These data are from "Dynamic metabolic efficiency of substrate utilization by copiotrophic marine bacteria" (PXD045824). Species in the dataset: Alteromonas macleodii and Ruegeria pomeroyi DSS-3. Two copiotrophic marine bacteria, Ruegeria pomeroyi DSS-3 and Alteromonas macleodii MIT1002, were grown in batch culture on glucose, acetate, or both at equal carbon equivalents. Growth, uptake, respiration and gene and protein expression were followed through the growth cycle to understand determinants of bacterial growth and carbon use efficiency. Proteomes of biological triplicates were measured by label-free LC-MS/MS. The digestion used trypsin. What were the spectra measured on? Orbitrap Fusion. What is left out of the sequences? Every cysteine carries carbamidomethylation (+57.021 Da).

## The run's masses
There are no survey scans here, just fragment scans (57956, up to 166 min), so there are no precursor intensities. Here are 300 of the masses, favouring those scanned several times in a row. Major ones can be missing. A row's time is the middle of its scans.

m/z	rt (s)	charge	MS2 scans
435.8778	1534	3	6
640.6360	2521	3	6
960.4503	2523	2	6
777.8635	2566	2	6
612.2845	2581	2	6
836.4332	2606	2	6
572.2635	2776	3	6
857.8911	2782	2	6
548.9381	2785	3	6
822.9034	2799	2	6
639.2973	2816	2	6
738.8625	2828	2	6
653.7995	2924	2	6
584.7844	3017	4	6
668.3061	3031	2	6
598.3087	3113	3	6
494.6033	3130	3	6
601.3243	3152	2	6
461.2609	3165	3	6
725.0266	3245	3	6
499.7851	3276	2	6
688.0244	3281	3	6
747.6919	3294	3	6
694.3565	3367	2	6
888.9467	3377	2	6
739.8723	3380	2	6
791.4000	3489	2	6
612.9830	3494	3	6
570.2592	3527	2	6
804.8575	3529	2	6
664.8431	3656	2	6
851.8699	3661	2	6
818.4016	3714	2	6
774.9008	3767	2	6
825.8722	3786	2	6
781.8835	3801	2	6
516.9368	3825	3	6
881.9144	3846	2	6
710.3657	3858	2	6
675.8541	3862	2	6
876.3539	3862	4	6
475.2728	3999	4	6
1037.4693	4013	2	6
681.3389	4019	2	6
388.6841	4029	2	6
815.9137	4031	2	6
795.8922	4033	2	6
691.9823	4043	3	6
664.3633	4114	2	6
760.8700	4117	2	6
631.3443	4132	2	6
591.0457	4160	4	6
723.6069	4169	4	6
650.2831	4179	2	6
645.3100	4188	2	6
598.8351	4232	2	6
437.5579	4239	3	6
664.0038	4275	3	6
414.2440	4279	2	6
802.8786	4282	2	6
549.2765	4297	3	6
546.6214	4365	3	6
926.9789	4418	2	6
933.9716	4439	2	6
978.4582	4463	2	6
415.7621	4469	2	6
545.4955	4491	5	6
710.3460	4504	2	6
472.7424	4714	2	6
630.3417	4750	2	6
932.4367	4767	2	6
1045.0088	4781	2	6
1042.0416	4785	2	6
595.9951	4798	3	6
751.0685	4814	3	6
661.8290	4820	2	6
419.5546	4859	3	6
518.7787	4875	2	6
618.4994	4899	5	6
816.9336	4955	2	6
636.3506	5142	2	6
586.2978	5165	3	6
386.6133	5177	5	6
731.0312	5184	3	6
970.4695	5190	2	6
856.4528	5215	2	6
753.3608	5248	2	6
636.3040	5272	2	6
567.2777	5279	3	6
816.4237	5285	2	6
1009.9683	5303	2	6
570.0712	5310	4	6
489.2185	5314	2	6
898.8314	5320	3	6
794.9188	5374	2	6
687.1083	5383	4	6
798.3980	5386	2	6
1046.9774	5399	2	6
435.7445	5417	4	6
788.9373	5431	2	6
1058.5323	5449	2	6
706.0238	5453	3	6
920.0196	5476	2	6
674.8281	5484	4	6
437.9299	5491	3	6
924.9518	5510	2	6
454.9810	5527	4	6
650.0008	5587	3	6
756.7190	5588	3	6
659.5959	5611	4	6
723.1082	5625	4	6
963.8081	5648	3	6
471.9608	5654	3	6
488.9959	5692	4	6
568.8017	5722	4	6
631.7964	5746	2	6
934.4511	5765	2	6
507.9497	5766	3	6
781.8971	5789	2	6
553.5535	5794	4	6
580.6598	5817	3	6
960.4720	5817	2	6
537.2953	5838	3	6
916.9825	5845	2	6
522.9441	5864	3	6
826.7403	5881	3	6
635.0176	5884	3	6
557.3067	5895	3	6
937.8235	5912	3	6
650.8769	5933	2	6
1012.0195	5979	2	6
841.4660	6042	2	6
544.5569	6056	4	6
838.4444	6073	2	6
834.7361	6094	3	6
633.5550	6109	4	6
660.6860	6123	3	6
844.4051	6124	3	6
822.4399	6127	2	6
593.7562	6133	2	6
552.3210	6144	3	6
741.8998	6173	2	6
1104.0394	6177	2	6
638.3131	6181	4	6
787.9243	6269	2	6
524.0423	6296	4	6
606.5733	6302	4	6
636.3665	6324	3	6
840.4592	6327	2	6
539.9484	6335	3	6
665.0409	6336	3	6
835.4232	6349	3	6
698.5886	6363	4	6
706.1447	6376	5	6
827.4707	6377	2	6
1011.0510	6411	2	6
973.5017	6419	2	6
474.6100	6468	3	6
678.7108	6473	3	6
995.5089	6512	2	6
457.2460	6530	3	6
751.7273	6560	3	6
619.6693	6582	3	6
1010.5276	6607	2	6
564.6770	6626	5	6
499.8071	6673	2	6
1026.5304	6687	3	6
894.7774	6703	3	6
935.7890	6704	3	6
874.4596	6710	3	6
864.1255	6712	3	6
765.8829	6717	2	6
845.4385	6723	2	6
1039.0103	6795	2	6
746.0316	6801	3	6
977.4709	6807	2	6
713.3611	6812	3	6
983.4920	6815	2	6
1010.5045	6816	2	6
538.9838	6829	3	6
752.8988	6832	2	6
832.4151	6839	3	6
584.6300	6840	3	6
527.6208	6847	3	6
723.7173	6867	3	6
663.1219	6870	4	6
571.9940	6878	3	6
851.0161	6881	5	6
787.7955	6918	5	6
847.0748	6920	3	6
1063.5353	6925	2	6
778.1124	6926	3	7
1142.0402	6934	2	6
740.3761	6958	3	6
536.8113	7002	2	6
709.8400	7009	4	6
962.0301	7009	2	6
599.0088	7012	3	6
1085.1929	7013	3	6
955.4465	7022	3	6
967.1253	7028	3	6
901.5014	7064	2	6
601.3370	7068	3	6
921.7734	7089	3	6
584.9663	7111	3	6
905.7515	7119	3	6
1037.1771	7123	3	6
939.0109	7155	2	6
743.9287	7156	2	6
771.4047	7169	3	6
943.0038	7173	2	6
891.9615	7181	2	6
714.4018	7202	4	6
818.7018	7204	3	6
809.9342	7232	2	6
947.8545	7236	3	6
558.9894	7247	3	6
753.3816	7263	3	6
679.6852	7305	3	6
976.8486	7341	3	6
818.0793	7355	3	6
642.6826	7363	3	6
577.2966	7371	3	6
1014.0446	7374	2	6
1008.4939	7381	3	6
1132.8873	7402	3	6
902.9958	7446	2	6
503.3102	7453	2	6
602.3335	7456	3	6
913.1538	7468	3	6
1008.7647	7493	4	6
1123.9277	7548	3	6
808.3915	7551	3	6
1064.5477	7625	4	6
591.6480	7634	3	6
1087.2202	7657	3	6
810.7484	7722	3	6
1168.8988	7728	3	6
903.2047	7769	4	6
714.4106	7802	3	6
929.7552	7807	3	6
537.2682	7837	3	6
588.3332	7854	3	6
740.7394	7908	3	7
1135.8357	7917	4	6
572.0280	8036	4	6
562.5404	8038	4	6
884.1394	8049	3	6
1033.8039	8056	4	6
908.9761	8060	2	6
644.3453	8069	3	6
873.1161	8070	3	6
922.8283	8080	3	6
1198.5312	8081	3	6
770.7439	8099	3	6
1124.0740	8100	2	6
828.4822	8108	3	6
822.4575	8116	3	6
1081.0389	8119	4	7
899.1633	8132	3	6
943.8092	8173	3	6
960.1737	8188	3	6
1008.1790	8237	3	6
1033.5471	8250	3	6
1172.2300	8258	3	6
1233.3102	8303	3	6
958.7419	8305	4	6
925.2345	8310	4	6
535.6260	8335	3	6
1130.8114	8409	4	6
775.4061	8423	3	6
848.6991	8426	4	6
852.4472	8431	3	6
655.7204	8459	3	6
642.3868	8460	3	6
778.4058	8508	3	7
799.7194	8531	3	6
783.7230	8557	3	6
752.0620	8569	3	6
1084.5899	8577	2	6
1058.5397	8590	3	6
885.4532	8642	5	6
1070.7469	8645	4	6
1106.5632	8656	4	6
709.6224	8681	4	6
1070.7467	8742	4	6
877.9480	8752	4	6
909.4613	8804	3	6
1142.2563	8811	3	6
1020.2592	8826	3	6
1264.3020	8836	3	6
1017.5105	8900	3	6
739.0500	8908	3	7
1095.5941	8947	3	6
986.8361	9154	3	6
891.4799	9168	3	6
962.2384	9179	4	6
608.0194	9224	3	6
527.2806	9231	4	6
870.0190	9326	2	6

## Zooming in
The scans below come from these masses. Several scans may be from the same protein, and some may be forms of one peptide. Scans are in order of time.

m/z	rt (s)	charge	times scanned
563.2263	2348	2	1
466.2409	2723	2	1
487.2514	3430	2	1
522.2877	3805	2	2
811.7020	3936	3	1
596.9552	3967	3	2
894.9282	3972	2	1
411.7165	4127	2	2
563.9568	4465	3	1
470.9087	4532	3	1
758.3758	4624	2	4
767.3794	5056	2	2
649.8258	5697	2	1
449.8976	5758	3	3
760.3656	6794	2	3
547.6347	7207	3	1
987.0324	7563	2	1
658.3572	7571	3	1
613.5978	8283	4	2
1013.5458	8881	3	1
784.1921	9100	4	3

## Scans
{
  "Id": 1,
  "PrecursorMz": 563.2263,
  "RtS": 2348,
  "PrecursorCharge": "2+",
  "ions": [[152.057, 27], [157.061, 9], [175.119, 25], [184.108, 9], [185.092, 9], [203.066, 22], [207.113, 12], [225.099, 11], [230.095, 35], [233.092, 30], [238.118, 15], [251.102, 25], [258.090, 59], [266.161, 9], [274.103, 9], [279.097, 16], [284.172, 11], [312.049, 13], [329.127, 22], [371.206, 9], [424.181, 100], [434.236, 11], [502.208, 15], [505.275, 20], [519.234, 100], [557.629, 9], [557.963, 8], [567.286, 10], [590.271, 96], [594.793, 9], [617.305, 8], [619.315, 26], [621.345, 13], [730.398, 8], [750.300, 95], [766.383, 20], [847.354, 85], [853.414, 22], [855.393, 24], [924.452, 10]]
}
Ion assignments: 519.234 = y4, 424.181 = y7²⁺, 590.271 = y5, 750.300 = y6, 847.354 = y7, 258.090 = int(PC), 230.095 = int(PC-CO), 175.119 = y1, 251.102 = a2, 329.127 = int(PCA), 279.097 = b2, 502.208 = y4-NH3
Peptide: YDPCAPCSR
Certainty: almost certain, 99%
Alternatives: n/a

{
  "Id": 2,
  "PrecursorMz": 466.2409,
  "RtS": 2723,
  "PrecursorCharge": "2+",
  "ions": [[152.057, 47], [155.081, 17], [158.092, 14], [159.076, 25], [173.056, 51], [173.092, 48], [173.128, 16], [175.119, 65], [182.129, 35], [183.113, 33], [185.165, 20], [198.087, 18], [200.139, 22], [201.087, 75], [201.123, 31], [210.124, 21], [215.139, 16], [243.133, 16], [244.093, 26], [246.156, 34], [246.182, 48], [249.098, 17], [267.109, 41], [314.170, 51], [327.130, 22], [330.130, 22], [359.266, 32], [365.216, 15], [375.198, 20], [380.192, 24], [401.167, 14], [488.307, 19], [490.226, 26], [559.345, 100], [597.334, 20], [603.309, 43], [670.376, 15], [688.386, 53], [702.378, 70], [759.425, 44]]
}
Ion assignments: 559.345 = y5, 688.386 = y6, 314.170 = int(AEL), 173.056 = b2, 246.182 = y2, 759.425 = y7, 359.266 = y3, 244.093 = b3, 330.130 = int(EAE), 488.307 = y4, 670.376 = y6-H2O, 401.167 = int(AEAE)
Peptide: GDAEAELVK
Certainty: almost certain, 99%
Alternatives: n/a
Likely co-fragmented peptide: QVVLDEAR, charge 2, m/z 465.26; its peaks: 175.119 = y1, 246.156 = y2, 375.198 = y3, 490.226 = y4, 603.309 = y5, 702.378 = y6

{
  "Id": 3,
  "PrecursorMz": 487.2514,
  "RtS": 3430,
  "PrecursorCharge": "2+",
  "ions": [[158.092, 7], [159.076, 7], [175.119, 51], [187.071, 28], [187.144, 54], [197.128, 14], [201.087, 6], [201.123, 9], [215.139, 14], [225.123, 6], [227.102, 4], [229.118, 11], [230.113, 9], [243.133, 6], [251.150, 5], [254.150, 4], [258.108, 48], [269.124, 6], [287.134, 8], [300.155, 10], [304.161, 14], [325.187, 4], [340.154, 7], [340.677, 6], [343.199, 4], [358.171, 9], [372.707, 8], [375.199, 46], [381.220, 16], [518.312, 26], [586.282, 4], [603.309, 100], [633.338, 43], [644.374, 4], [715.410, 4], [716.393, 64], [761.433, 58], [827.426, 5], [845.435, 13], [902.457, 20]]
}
Ion assignments: 603.309 = y5, 716.393 = y6, 175.119 = y1, 258.108 = b3, 375.199 = y3, 187.071 = int(GE), 902.457 = y8, 215.139 = int(EL-CO), 304.161 = y2, 845.435 = y7, 229.118 = int(LD), 300.155 = int(GEL), 201.123 = int(LD-CO), 358.171 = y3-NH3, 230.113 = a3, 287.134 = y2-NH3, 159.076 = int(GE-CO), 158.092 = y1-NH3, 201.087 = int(AE), 243.133 = int(EL), 225.123 = int(EL-H2O), 827.426 = y7-H2O, 586.282 = y5-NH3
Peptide: AGELDLAER
Certainty: almost certain, 99%
Alternatives: n/a

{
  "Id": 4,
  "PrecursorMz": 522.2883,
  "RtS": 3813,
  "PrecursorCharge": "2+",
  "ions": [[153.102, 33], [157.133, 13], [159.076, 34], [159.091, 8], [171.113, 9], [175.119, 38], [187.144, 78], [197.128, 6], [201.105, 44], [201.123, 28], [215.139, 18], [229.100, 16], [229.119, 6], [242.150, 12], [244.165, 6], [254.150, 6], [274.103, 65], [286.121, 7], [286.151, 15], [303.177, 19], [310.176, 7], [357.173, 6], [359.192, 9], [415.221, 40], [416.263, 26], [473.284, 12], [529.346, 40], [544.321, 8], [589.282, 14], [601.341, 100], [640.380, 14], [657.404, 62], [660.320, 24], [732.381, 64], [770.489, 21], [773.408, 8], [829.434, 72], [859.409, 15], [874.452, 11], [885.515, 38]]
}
Ion assignments: 601.341 = y6, 187.144 = a2, 829.434 = y8, 732.381 = y7, 201.105 = int(PM-CO), 415.221 = y8²⁺, 175.119 = y1, 416.263 = y3, 303.177 = y2, 215.139 = b2, 229.100 = int(PM), 286.151 = y2-NH3, 473.284 = y4, 242.150 = int(LQ), 171.113 = int(GL), 544.321 = y5, 286.121 = int(PMG), 197.128 = b2-H2O
Peptide: TLPMGAGLQR
Certainty: almost certain, 99%
Alternatives: n/a
Likely co-fragmented peptide: SADIQLIQR, charge 2, m/z 522.30; its peaks: 159.076 = b2, 274.103 = b3, 529.346 = y4, 657.404 = y5, 770.489 = y6, 885.515 = y7

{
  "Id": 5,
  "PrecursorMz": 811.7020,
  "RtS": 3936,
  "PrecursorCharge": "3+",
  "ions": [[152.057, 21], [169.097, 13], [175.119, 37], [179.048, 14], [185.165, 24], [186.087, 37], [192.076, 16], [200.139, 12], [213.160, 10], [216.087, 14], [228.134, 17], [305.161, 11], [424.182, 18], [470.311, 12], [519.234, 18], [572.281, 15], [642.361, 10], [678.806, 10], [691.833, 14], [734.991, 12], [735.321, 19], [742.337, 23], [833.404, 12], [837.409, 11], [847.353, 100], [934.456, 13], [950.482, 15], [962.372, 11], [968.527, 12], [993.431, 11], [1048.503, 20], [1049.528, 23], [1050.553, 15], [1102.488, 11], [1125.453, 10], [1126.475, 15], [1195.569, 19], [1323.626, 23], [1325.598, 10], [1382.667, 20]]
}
Ion assignments: 847.353 = y7, 175.119 = y1, 735.321 = y19³⁺ isotope, 519.234 = y4, 424.182 = y7²⁺, 228.134 = b2, 200.139 = a2, 734.991 = y19³⁺, 993.431 = b9, 962.372 = y8, 1125.453 = y9
Peptide: INPEHSEGEIAKYDPCAPCSR as its M+3 isotope
Certainty: highly likely, 90%
Alternatives: n/a

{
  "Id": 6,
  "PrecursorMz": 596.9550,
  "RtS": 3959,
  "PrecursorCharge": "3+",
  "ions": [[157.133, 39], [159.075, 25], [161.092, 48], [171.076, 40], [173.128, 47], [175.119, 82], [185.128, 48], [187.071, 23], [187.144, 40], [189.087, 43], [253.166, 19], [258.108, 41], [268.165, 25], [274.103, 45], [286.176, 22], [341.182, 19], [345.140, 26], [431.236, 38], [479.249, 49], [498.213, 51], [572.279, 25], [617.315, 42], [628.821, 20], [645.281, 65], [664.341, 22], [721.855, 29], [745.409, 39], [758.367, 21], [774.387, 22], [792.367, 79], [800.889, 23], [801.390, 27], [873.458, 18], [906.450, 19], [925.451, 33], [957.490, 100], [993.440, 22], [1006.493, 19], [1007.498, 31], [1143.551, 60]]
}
Ion assignments: 957.490 = y8, 175.119 = y1, 1143.551 = y10, 479.249 = y8²⁺, 161.092 = a2, 185.128 = int(AL), 274.103 = int(SAD), 189.087 = b2, 617.315 = y5, 258.108 = b3-H2O, 171.076 = b2-H2O, 745.409 = y6, 157.133 = int(AL-CO), 431.236 = y4, 721.855 = y13²⁺, 801.390 = y15²⁺ isotope, 345.140 = int(SADA), 159.075 = int(SA), 572.279 = y10²⁺, 187.071 = int(AD), 800.889 = y15²⁺, 664.341 = y12²⁺, 628.821 = y11²⁺, 341.182 = int(PDK)
Peptide: STSADALGEPDKWGQAR
Certainty: almost certain, 99%
Alternatives: n/a

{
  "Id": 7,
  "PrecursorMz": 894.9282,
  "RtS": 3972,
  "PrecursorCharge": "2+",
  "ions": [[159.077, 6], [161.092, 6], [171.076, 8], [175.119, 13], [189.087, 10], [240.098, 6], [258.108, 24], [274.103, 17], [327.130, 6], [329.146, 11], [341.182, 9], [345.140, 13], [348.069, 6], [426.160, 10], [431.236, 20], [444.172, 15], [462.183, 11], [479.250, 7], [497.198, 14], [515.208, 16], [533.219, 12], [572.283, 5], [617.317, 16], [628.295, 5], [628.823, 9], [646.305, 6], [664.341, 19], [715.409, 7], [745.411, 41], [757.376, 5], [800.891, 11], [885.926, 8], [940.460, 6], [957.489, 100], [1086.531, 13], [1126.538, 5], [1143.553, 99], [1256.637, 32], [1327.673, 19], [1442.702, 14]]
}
Same neutral mass as scan 6, in a different charge state and at about the same time. The peaks in common include that scan's y6, y8, y8²⁺, y10, y10²⁺, y11²⁺, y12²⁺ and y15²⁺.
Ion assignments: 957.489 = y8, 1143.553 = y10, 745.411 = y6, 1256.637 = y11, 258.108 = b3-H2O, 431.236 = y4, 664.341 = y12²⁺, 1327.673 = y12, 274.103 = int(SAD), 617.317 = y5, 515.208 = b6-H2O, 444.172 = b5-H2O, 1442.702 = y13, 175.119 = y1, 1086.531 = y9, 345.140 = int(SADA), 533.219 = b6, 462.183 = b5, 329.146 = b4-H2O, 800.891 = y15²⁺, 189.087 = b2, 628.823 = y11²⁺, 341.182 = int(PDK), 171.076 = b2-H2O, 885.926 = precursor-H2O²⁺, 479.250 = y8²⁺, 646.305 = b7, 940.460 = y8-NH3, 161.092 = a2, 159.077 = int(SA), 757.376 = y14²⁺, 628.295 = b7-H2O, 572.283 = y10²⁺, 1126.538 = y10-NH3
Peptide: STSADALGEPDKWGQAR
Certainty: almost certain, 99%
Alternatives: n/a

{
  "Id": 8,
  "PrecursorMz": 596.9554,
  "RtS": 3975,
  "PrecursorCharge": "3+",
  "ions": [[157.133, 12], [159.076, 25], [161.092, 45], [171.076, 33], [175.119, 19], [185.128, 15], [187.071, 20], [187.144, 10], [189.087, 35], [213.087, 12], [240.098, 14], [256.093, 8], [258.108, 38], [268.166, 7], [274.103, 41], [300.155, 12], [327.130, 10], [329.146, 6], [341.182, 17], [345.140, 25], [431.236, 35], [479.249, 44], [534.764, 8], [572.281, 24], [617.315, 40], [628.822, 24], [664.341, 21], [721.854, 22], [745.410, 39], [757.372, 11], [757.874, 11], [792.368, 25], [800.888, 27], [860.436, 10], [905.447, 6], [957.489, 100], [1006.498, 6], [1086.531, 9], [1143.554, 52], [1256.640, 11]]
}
Same precursor as scan 6 and at about the same time. Recurring here: scan 6's y8, y8²⁺, y10, y10²⁺, y11²⁺, y12²⁺, y13²⁺ and y15²⁺.
Ion assignments: 957.489 = y8, 1143.554 = y10, 161.092 = a2, 479.249 = y8²⁺, 274.103 = int(SAD), 617.315 = y5, 745.410 = y6, 258.108 = b3-H2O, 189.087 = b2, 431.236 = y4, 171.076 = b2-H2O, 800.888 = y15²⁺, 792.368 = y15-NH3²⁺, 159.076 = int(SA), 345.140 = int(SADA), 572.281 = y10²⁺, 628.822 = y11²⁺, 721.854 = y13²⁺, 664.341 = y12²⁺, 187.071 = int(AD), 175.119 = y1, 341.182 = int(PDK), 185.128 = int(AL), 213.087 = int(PD), 300.155 = int(DAL), 157.133 = int(AL-CO), 757.874 = y14²⁺ isotope, 757.372 = y14²⁺, 1256.640 = y11, 860.436 = y7, 1086.531 = y9, 534.764 = y9-H2O²⁺, 256.093 = int(SAD-H2O), 329.146 = b4-H2O
Peptide: STSADALGEPDKWGQAR
Certainty: almost certain, 99%
Alternatives: n/a

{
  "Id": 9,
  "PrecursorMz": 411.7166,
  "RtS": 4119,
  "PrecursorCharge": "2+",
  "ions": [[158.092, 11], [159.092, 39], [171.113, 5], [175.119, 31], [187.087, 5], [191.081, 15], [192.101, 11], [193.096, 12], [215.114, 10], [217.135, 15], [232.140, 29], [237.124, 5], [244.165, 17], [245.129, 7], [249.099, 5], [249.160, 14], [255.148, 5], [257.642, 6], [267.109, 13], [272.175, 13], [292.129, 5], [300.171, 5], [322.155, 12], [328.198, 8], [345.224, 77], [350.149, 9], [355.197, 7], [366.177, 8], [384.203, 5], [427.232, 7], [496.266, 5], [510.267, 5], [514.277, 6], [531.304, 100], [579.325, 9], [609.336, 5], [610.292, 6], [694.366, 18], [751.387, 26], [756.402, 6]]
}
Ion assignments: 531.304 = y4, 345.224 = y3, 159.092 = Imm-W, 175.119 = y1, 232.140 = y2, 751.387 = y6, 694.366 = y5, 272.175 = int(WL-CO), 322.155 = int(YW-CO), 158.092 = y1-NH3, 215.114 = y2-NH3, 350.149 = int(YW), 328.198 = y3-NH3, 257.642 = y4-NH3²⁺, 514.277 = y4-NH3, 300.171 = int(WL), 171.113 = int(LG), 292.129 = b3
Peptide: AGYWLGR
Certainty: almost certain, 99%
Alternatives: n/a

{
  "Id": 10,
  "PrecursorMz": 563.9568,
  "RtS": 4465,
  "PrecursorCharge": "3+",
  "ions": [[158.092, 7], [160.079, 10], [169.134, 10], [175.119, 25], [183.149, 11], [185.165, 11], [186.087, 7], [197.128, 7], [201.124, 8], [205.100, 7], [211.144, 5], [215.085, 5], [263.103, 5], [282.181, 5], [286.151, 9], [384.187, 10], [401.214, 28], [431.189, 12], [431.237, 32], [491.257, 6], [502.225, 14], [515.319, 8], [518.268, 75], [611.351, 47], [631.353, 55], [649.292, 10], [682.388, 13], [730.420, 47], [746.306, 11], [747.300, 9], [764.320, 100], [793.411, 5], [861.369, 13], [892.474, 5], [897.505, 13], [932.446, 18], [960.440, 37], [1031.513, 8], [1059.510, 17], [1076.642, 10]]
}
Ion assignments: 764.320 = b6, 518.268 = y6, 631.353 = y7, 730.420 = y8, 960.440 = b8, 431.237 = y5, 175.119 = y1, 932.446 = a8, 1059.510 = b9, 502.225 = b4, 861.369 = b7, 431.189 = b7²⁺, 746.306 = b6-H2O, 169.134 = int(PV-CO), 649.292 = b5, 286.151 = b2, 747.300 = b6-NH3, 1031.513 = a9, 201.124 = int(IS), 158.092 = y1-NH3, 186.087 = int(GAG), 197.128 = int(PV), 263.103 = int(FD)
Peptide: RESEFDPVVISGAGAR
Certainty: almost certain, 99%
Alternatives: n/a
Likely co-fragmented peptide: LDTTGKPIAIAPIPER, charge 3, m/z 564.66; its peaks: 401.214 = y3, 611.351 = y5, 682.388 = y6, 897.505 = b9, 1076.642 = y10

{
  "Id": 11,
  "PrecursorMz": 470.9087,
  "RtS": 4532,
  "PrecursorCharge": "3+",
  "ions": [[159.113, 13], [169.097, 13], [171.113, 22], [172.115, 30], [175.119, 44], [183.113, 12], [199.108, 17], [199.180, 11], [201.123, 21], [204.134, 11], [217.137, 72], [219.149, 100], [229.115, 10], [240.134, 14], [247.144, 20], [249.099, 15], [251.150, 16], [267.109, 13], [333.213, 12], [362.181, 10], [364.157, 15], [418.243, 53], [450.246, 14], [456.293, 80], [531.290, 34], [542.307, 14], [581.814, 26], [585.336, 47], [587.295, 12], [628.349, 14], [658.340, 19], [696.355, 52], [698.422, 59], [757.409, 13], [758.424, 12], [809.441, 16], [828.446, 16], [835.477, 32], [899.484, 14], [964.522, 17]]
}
Ion assignments: 175.119 = y1, 201.123 = a2, 658.340 = y5, 828.446 = y7, 450.246 = y3, 899.484 = y8, 757.409 = y6, 229.115 = b2
Peptide: LDDPAAAVAHFQR
Certainty: almost certain, 99%
Alternatives: n/a
Likely co-fragmented peptide: FVTPEHLEPLAR, charge 3, m/z 470.26; its peaks: 247.144 = b2, 456.293 = y4, 585.336 = y5, 698.422 = y6, 835.477 = y7, 964.522 = y8

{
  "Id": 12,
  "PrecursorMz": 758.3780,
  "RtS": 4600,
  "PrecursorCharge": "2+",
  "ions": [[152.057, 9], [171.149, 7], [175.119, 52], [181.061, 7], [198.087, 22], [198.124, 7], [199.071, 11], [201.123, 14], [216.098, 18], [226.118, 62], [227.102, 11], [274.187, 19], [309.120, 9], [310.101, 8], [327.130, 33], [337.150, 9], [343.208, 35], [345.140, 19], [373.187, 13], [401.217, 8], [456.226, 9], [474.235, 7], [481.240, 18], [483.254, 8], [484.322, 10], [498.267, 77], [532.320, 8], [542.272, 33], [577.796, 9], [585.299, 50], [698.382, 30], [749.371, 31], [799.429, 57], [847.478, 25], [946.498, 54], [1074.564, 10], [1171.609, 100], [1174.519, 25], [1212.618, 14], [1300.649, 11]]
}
Ion assignments: 1171.609 = y10, 498.267 = y4, 226.118 = int(PQ), 799.429 = y7, 946.498 = y8, 175.119 = y1, 585.299 = y5, 327.130 = b3-H2O, 749.371 = precursor-H2O²⁺, 698.382 = y6, 198.087 = b2-H2O, 345.140 = b3, 481.240 = y4-NH3, 216.098 = b2, 201.123 = int(LS), 373.187 = int(PQF), 199.071 = b2-NH3, 227.102 = int(EP), 1300.649 = y11, 1074.564 = y9, 577.796 = y10-NH3²⁺, 401.217 = y3, 198.124 = int(PQ-CO), 474.235 = int(PQFT)
Peptide: QSEPQFTLSPPER
Certainty: almost certain, 99%
Alternatives: n/a

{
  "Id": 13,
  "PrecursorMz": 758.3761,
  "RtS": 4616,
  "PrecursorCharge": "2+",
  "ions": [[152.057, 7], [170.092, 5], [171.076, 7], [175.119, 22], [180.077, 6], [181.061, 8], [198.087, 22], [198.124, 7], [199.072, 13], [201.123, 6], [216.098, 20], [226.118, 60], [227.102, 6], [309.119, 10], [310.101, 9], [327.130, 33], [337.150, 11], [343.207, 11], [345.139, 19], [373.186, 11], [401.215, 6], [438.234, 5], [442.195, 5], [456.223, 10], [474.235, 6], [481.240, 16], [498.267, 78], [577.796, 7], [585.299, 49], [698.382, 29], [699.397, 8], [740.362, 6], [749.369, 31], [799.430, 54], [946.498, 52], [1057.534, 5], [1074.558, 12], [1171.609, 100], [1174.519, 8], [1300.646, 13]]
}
The same precursor as scan 12 and at about the same time. Shared peaks include that scan's y4, y5, y6, y7, y8, y9, y10 and y11.
Ion assignments: 1171.609 = y10, 498.267 = y4, 226.118 = int(PQ), 799.430 = y7, 946.498 = y8, 585.299 = y5, 327.130 = b3-H2O, 749.369 = precursor-H2O²⁺, 698.382 = y6, 175.119 = y1, 198.087 = b2-H2O, 216.098 = b2, 345.139 = b3, 481.240 = y4-NH3, 1300.646 = y11, 199.072 = b2-NH3, 1074.558 = y9, 373.186 = int(PQF), 577.796 = y10-NH3²⁺, 198.124 = int(PQ-CO), 201.123 = int(LS), 401.215 = y3, 474.235 = int(PQFT), 227.102 = int(EP), 1057.534 = y9-NH3, 442.195 = b4
Peptide: QSEPQFTLSPPER
Certainty: almost certain, 99%
Alternatives: n/a

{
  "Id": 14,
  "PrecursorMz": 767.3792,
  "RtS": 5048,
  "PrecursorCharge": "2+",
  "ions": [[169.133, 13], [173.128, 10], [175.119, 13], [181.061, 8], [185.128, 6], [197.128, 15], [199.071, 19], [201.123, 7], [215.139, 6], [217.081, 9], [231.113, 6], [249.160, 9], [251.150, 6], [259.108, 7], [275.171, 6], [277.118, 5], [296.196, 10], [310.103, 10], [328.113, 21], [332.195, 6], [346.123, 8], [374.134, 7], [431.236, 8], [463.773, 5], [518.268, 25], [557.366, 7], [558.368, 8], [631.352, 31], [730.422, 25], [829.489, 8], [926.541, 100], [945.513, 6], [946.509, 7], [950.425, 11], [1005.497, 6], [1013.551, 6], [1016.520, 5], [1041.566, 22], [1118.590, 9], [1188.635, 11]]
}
Relative to scan 10, the neutral mass is about 156.10 Da lighter. The peaks in common include that scan's y1, y5, y6, y7 and y8. Shifted by that mass: that scan's b4 to 346.123 (b3 here).
Ion assignments: 926.541 = y10, 631.352 = y7, 518.268 = y6, 730.422 = y8, 1041.566 = y11, 328.113 = b3-H2O, 199.071 = b2-H2O, 197.128 = int(PV), 169.133 = int(PV-CO), 175.119 = y1, 1188.635 = y12, 296.196 = int(PVV), 173.128 = int(IS-CO), 217.081 = b2, 346.123 = b3, 431.236 = y5, 829.489 = y9, 201.123 = int(IS), 259.108 = int(EF-H2O), 277.118 = int(EF), 463.773 = y10²⁺
Peptide: ESEFDPVVISGAGAR
Certainty: almost certain, 99%
Alternatives: n/a

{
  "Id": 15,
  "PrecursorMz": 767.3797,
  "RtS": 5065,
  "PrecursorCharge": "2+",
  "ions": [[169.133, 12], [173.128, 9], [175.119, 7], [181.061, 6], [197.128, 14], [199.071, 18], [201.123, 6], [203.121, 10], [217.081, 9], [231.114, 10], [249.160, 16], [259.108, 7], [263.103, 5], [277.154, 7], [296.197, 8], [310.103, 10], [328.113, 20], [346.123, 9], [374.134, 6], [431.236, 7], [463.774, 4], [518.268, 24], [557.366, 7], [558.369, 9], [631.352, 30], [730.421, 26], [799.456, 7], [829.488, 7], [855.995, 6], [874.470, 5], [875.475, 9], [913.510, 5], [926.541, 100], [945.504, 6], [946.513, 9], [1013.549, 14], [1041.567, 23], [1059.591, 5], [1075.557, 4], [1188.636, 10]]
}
The same precursor as scan 14 and at about the same time. Shared peaks include that scan's y6, y7, y8, y9, y10, y10²⁺, y11 and y12.
Ion assignments: 926.541 = y10, 631.352 = y7, 730.421 = y8, 518.268 = y6, 1041.567 = y11, 328.113 = b3-H2O, 199.071 = b2-H2O, 197.128 = int(PV), 169.133 = int(PV-CO), 1188.636 = y12, 346.123 = b3, 173.128 = int(IS-CO), 217.081 = b2, 296.197 = int(PVV), 431.236 = y5, 829.488 = y9, 175.119 = y1, 201.123 = int(IS), 263.103 = int(FD), 463.774 = y10²⁺
Peptide: ESEFDPVVISGAGAR
Certainty: almost certain, 99%
Alternatives: n/a

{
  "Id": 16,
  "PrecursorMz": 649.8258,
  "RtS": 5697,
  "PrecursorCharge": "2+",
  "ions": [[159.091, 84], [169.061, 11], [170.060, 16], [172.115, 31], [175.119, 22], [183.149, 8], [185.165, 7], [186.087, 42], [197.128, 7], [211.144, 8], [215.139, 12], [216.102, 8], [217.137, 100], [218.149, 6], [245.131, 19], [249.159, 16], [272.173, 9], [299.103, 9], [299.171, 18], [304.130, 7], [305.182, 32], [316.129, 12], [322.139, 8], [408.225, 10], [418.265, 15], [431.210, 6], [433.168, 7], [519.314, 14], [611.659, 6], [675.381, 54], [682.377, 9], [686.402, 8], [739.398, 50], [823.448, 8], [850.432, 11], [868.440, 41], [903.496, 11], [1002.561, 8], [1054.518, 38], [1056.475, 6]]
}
Ion assignments: 217.137 = a2, 159.091 = Imm-W, 739.398 = y7, 868.440 = y8, 1054.518 = y9, 305.182 = y3, 245.131 = b2, 418.265 = y4, 519.314 = y5, 316.129 = int(WE), 215.139 = int(TI), 850.432 = y8-H2O, 682.377 = y6, 322.139 = int(GYT), 304.130 = int(GYT-H2O), 197.128 = int(TI-H2O), 431.210 = b3, 218.149 = y2
Peptide: MLWEGYTISAK
Certainty: almost certain, 99%
Alternatives: n/a

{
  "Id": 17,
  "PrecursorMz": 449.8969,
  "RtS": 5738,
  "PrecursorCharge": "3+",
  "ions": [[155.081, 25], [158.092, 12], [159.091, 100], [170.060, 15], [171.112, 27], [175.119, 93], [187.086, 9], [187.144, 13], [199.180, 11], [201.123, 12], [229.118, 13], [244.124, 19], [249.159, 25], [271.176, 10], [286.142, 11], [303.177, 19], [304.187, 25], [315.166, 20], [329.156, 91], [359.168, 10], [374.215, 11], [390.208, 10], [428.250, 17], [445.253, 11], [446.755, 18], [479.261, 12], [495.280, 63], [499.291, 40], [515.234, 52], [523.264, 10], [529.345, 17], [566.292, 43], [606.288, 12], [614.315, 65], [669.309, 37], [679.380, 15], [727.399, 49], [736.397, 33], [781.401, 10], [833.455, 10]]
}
Ion assignments: 159.091 = Imm-W, 175.119 = y1, 329.156 = b3, 515.234 = b4, 566.292 = y4, 669.309 = b6, 736.397 = y6, 171.112 = int(GL), 155.081 = int(PG), 679.380 = y5, 229.118 = int(LD), 158.092 = y1-NH3, 201.123 = int(LD-CO), 833.455 = y7, 271.176 = y2-NH3
Peptide: RGDWPGLDYLR
Certainty: almost certain, 99%
Alternatives: n/a

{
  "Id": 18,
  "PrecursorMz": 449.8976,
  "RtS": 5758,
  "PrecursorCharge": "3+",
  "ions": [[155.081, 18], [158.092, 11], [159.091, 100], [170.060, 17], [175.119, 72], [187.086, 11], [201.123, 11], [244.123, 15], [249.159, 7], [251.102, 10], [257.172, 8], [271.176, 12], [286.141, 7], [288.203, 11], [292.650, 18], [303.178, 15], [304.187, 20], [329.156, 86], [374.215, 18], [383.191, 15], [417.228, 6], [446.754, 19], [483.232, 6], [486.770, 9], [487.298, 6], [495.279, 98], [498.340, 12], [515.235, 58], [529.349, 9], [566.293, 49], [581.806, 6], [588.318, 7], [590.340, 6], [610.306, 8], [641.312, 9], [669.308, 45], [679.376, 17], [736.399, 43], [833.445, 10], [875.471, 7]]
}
The same precursor as scan 17 and at about the same time. The peaks in common include that scan's b3, b4, b6, y1, y4, y5, y6 and y7.
Ion assignments: 159.091 = Imm-W, 329.156 = b3, 175.119 = y1, 515.235 = b4, 566.293 = y4, 669.308 = b6, 736.399 = y6, 155.081 = int(PG), 679.376 = y5, 383.191 = int(PGLD), 271.176 = y2-NH3, 158.092 = y1-NH3, 288.203 = y2, 833.445 = y7, 641.312 = a6, 286.141 = int(GLD), 417.228 = y7²⁺
Peptide: RGDWPGLDYLR
Certainty: almost certain, 99%
Alternatives: n/a

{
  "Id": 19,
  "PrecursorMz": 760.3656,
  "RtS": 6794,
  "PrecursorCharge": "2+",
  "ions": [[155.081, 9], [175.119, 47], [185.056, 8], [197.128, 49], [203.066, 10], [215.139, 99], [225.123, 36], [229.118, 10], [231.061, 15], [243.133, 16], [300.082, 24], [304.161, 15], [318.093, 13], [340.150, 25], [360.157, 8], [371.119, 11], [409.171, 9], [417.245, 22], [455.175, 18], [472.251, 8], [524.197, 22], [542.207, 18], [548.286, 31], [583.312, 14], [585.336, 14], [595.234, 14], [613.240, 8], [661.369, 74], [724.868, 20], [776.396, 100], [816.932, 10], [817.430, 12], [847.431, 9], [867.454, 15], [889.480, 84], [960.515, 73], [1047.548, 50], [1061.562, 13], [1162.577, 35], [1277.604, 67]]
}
Ion assignments: 776.396 = y6, 215.139 = a2, 889.480 = y7, 661.369 = y5, 960.515 = y8, 1277.604 = y11, 1047.548 = y9, 175.119 = y1, 225.123 = b2-H2O, 1162.577 = y10, 548.286 = y4, 340.150 = b3-H2O, 300.082 = int(DDS-H2O), 417.245 = y3, 542.207 = b5-H2O, 455.175 = b4-H2O, 243.133 = b2, 304.161 = y2, 231.061 = int(DD), 318.093 = int(DDS), 203.066 = int(DS), 229.118 = int(LD), 472.251 = y8-NH3²⁺, 613.240 = b6-H2O, 360.157 = int(DLM), 185.056 = int(DS-H2O)
Peptide: ELDDSAIDLMLER
Certainty: almost certain, 99%
Alternatives: n/a

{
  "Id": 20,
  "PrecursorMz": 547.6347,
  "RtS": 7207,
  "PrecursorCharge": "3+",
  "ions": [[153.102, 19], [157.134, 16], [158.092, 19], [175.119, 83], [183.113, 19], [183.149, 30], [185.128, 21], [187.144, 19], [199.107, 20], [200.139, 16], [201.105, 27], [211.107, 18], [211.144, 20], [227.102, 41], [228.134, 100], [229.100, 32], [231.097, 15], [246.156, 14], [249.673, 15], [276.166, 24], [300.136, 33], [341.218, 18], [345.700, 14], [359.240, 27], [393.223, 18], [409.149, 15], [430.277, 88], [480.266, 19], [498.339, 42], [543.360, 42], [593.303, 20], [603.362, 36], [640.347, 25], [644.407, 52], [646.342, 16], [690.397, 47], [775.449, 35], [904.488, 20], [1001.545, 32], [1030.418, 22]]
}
Ion assignments: 228.134 = b2, 430.277 = y4, 175.119 = y1, 644.407 = y6, 543.360 = y5, 227.102 = int(PE), 775.449 = y7, 300.136 = int(PMA), 1001.545 = y9, 229.100 = int(PM), 183.149 = int(LP-CO), 359.240 = y3, 201.105 = int(PM-CO), 640.347 = b6, 185.128 = int(LA), 199.107 = int(PE-CO), 904.488 = y8, 593.303 = y11-H2O²⁺, 211.144 = int(LP), 158.092 = y1-NH3, 341.218 = b3, 211.107 = b2-NH3, 200.139 = a2, 157.134 = int(LA-CO), 246.156 = y2
Peptide: LNLPMAPEMTLAIAR
Certainty: almost certain, 99%
Alternatives: n/a

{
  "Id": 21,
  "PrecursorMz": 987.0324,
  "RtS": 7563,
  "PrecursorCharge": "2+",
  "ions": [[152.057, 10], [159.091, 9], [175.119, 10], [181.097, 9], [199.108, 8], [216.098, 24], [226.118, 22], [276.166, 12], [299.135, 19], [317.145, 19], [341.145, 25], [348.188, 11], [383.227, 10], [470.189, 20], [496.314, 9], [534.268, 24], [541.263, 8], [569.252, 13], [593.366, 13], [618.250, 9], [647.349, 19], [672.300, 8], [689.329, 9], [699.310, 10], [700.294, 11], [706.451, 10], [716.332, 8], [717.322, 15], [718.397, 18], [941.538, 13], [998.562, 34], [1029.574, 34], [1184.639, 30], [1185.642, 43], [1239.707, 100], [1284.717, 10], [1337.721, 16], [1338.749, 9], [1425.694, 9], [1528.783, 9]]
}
Ion assignments: 1239.707 = y11, 1029.574 = y9, 216.098 = b2, 534.268 = y4, 647.349 = y5, 299.135 = b3-H2O, 317.145 = b3, 717.322 = b7-NH3, 593.366 = int(PLPTIA), 348.188 = y3, 383.227 = int(PTIA), 181.097 = int(PT-H2O), 618.250 = b6-NH3, 496.314 = int(PTIAL), 159.091 = Imm-W, 716.332 = b7-H2O, 199.108 = int(PT)
Peptide: TNTFNGVPLPTIALWNSK
Certainty: highly likely, 90%
Alternatives: n/a

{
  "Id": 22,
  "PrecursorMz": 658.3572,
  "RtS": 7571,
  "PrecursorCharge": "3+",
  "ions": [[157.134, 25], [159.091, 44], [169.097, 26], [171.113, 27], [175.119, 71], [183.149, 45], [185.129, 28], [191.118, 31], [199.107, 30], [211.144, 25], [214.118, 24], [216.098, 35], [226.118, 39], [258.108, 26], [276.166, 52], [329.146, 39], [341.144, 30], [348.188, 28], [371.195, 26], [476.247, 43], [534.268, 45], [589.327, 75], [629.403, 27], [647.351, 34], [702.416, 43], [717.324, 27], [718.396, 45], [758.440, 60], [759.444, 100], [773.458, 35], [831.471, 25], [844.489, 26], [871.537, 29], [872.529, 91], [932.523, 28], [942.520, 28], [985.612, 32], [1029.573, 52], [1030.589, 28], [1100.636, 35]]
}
Same neutral mass as scan 21, at another charge and at about the same time. The peaks in common include that scan's b2, y3, y4, y5 and y9.
Ion assignments: 1029.573 = y9, 534.268 = y4, 159.091 = Imm-W, 216.098 = b2, 647.351 = y5, 932.523 = y8, 348.188 = y3, 717.324 = b7-NH3, 831.471 = y7
Peptide: TNTFNGVPLPTIALWNSK
Certainty: highly likely, 90%
Alternatives: n/a

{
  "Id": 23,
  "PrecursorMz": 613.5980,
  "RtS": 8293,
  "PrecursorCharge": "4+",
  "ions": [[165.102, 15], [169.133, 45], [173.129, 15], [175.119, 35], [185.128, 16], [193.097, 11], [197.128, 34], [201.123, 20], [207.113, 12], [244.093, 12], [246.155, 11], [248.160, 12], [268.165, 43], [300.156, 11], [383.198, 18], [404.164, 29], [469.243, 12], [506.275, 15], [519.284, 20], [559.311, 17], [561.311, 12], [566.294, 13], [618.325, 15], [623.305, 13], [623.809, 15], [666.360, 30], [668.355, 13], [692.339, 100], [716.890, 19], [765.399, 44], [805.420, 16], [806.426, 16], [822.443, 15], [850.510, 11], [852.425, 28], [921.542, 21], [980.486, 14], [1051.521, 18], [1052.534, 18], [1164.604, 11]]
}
Ion assignments: 169.133 = a2, 765.399 = y7, 268.165 = int(PGI), 175.119 = y1, 197.128 = b2, 852.425 = y8, 921.542 = b10, 383.198 = y7²⁺, 1051.521 = y10, 618.325 = y12²⁺, 980.486 = y9, 668.355 = y6, 300.156 = int(IDA), 850.510 = b9, 1164.604 = y11
Peptide: VPGIDALIAAVPVALAQSPGLAHDR
Certainty: highly likely, 90%
Alternatives: n/a

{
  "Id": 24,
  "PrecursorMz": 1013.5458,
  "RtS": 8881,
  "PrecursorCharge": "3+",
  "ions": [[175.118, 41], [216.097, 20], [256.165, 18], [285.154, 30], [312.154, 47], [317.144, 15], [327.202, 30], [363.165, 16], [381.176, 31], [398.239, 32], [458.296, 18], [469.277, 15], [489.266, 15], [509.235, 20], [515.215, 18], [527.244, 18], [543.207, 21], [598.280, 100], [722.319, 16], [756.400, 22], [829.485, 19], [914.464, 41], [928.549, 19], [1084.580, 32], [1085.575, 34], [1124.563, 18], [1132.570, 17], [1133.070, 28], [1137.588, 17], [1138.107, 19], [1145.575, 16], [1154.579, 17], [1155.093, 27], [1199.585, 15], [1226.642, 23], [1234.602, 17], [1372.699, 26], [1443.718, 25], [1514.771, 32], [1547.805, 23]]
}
Ion assignments: 175.118 = y1, 829.485 = y8, 928.549 = y9, 489.266 = b4
Peptide: VLEFYSGAPPQTAEGVLNYAVALLATGQR as its M+3 isotope
Certainty: less likely, 30%
Alternatives: VLEFYSGAPPQTAEGVLN(deam)YAVALLATGQR as its M+2 isotope (less likely, 15%)
A deamidated peptide is hard to tell from a heavier isotope of the unmodified one.

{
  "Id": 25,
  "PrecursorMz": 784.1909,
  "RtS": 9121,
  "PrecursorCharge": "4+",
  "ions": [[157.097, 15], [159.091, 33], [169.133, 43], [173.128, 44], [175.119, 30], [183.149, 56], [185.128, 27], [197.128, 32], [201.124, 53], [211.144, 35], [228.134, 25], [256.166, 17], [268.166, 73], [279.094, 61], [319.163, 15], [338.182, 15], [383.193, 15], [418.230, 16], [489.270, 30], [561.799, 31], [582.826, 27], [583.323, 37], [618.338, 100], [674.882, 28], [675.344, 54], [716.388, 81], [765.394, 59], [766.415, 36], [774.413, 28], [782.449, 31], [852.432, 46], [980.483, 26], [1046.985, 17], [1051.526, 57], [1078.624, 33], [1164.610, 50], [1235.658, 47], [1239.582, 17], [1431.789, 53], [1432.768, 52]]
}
Compared with scan 23, the neutral mass is about 682.37 Da heavier. The peaks in common include that scan's y1, y7, y8, y9, y10 and y11.
Ion assignments: 618.338 = b12²⁺, 716.388 = y14²⁺, 268.166 = int(PGI), 765.394 = y7, 1051.526 = y10, 1164.610 = y11, 852.432 = y8, 169.133 = int(VP-CO), 583.323 = b11²⁺ isotope, 197.128 = int(VP), 782.449 = b7, 175.119 = y1, 674.882 = b13²⁺, 582.826 = b11²⁺, 185.128 = int(AL), 980.483 = y9, 256.166 = int(IAA), 383.193 = int(PGID)
Peptide: IGLQDRVPGIDALIAAVPVALAQSPGLAHDR
Certainty: highly likely, 90%
Alternatives: n/a

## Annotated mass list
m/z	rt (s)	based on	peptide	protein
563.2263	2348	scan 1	YDPCAPCSR	nspC
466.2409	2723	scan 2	GDAEAELVK	Transglycosylase, Slt family (Q5LMK8)
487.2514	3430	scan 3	AGELDLAER	Transglycosylase, Slt family (Q5LMK8)
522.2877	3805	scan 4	TLPMGAGLQR	Transglycosylase, Slt family (Q5LMK8)
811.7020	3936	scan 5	INPEHSEGEIAKYDPCAPCSR as its M+3 isotope	nspC
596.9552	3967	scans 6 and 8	STSADALGEPDKWGQAR	Transglycosylase, Slt family (Q5LMK8)
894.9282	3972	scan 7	STSADALGEPDKWGQAR	Transglycosylase, Slt family (Q5LMK8)
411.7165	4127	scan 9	AGYWLGR	Transglycosylase, Slt family (Q5LMK8)
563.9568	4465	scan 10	RESEFDPVVISGAGAR	Transglycosylase, Slt family (Q5LMK8)
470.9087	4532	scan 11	LDDPAAAVAHFQR	Transglycosylase, Slt family (Q5LMK8)
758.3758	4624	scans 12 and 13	QSEPQFTLSPPER	Transglycosylase, Slt family (Q5LMK8)
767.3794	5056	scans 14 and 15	ESEFDPVVISGAGAR	Transglycosylase, Slt family (Q5LMK8)
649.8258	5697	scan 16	MLWEGYTISAK	Transglycosylase, Slt family (Q5LMK8)
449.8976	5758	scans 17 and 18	RGDWPGLDYLR	Transglycosylase, Slt family (Q5LMK8)
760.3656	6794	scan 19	ELDDSAIDLMLER	Transglycosylase, Slt family (Q5LMK8)
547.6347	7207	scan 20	LNLPMAPEMTLAIAR	Transglycosylase, Slt family (Q5LMK8)
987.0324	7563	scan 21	TNTFNGVPLPTIALWNSK	nspC
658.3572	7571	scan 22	TNTFNGVPLPTIALWNSK	nspC
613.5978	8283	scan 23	VPGIDALIAAVPVALAQSPGLAHDR	Transglycosylase, Slt family (Q5LMK8)
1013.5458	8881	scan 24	VLEFYSGAPPQTAEGVLNYAVALLATGQR as its M+3 isotope (only a guess)	Transglycosylase, Slt family (Q5LMK8), if the peptide is right
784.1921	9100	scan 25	IGLQDRVPGIDALIAAVPVALAQSPGLAHDR	Transglycosylase, Slt family (Q5LMK8)

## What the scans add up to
- Scans 1, 5, 21 and 22: 3 peptides of Carboxynorspermidine/carboxyspermidine decarboxylase (nspC, Q5LVU5). These scans cover residues 143-163 and 352-369 of its 389 residues.
- Scans 2, 3, 4, 6, 7, 8, 9, 10, 11, 12, 13, 14, 15, 16, 17, 18, 19, 20, 23 and 25: 15 peptides of Transglycosylase, Slt family (SPO3555, Q5LMK8). These scans cover residues 90-100, 102-114, 144-152, 156-165, 186-196, 214-244, 252-281, 329-341, 355-361, 432-440 and 497-527 of its 668 residues. Scan 24 may belong here too.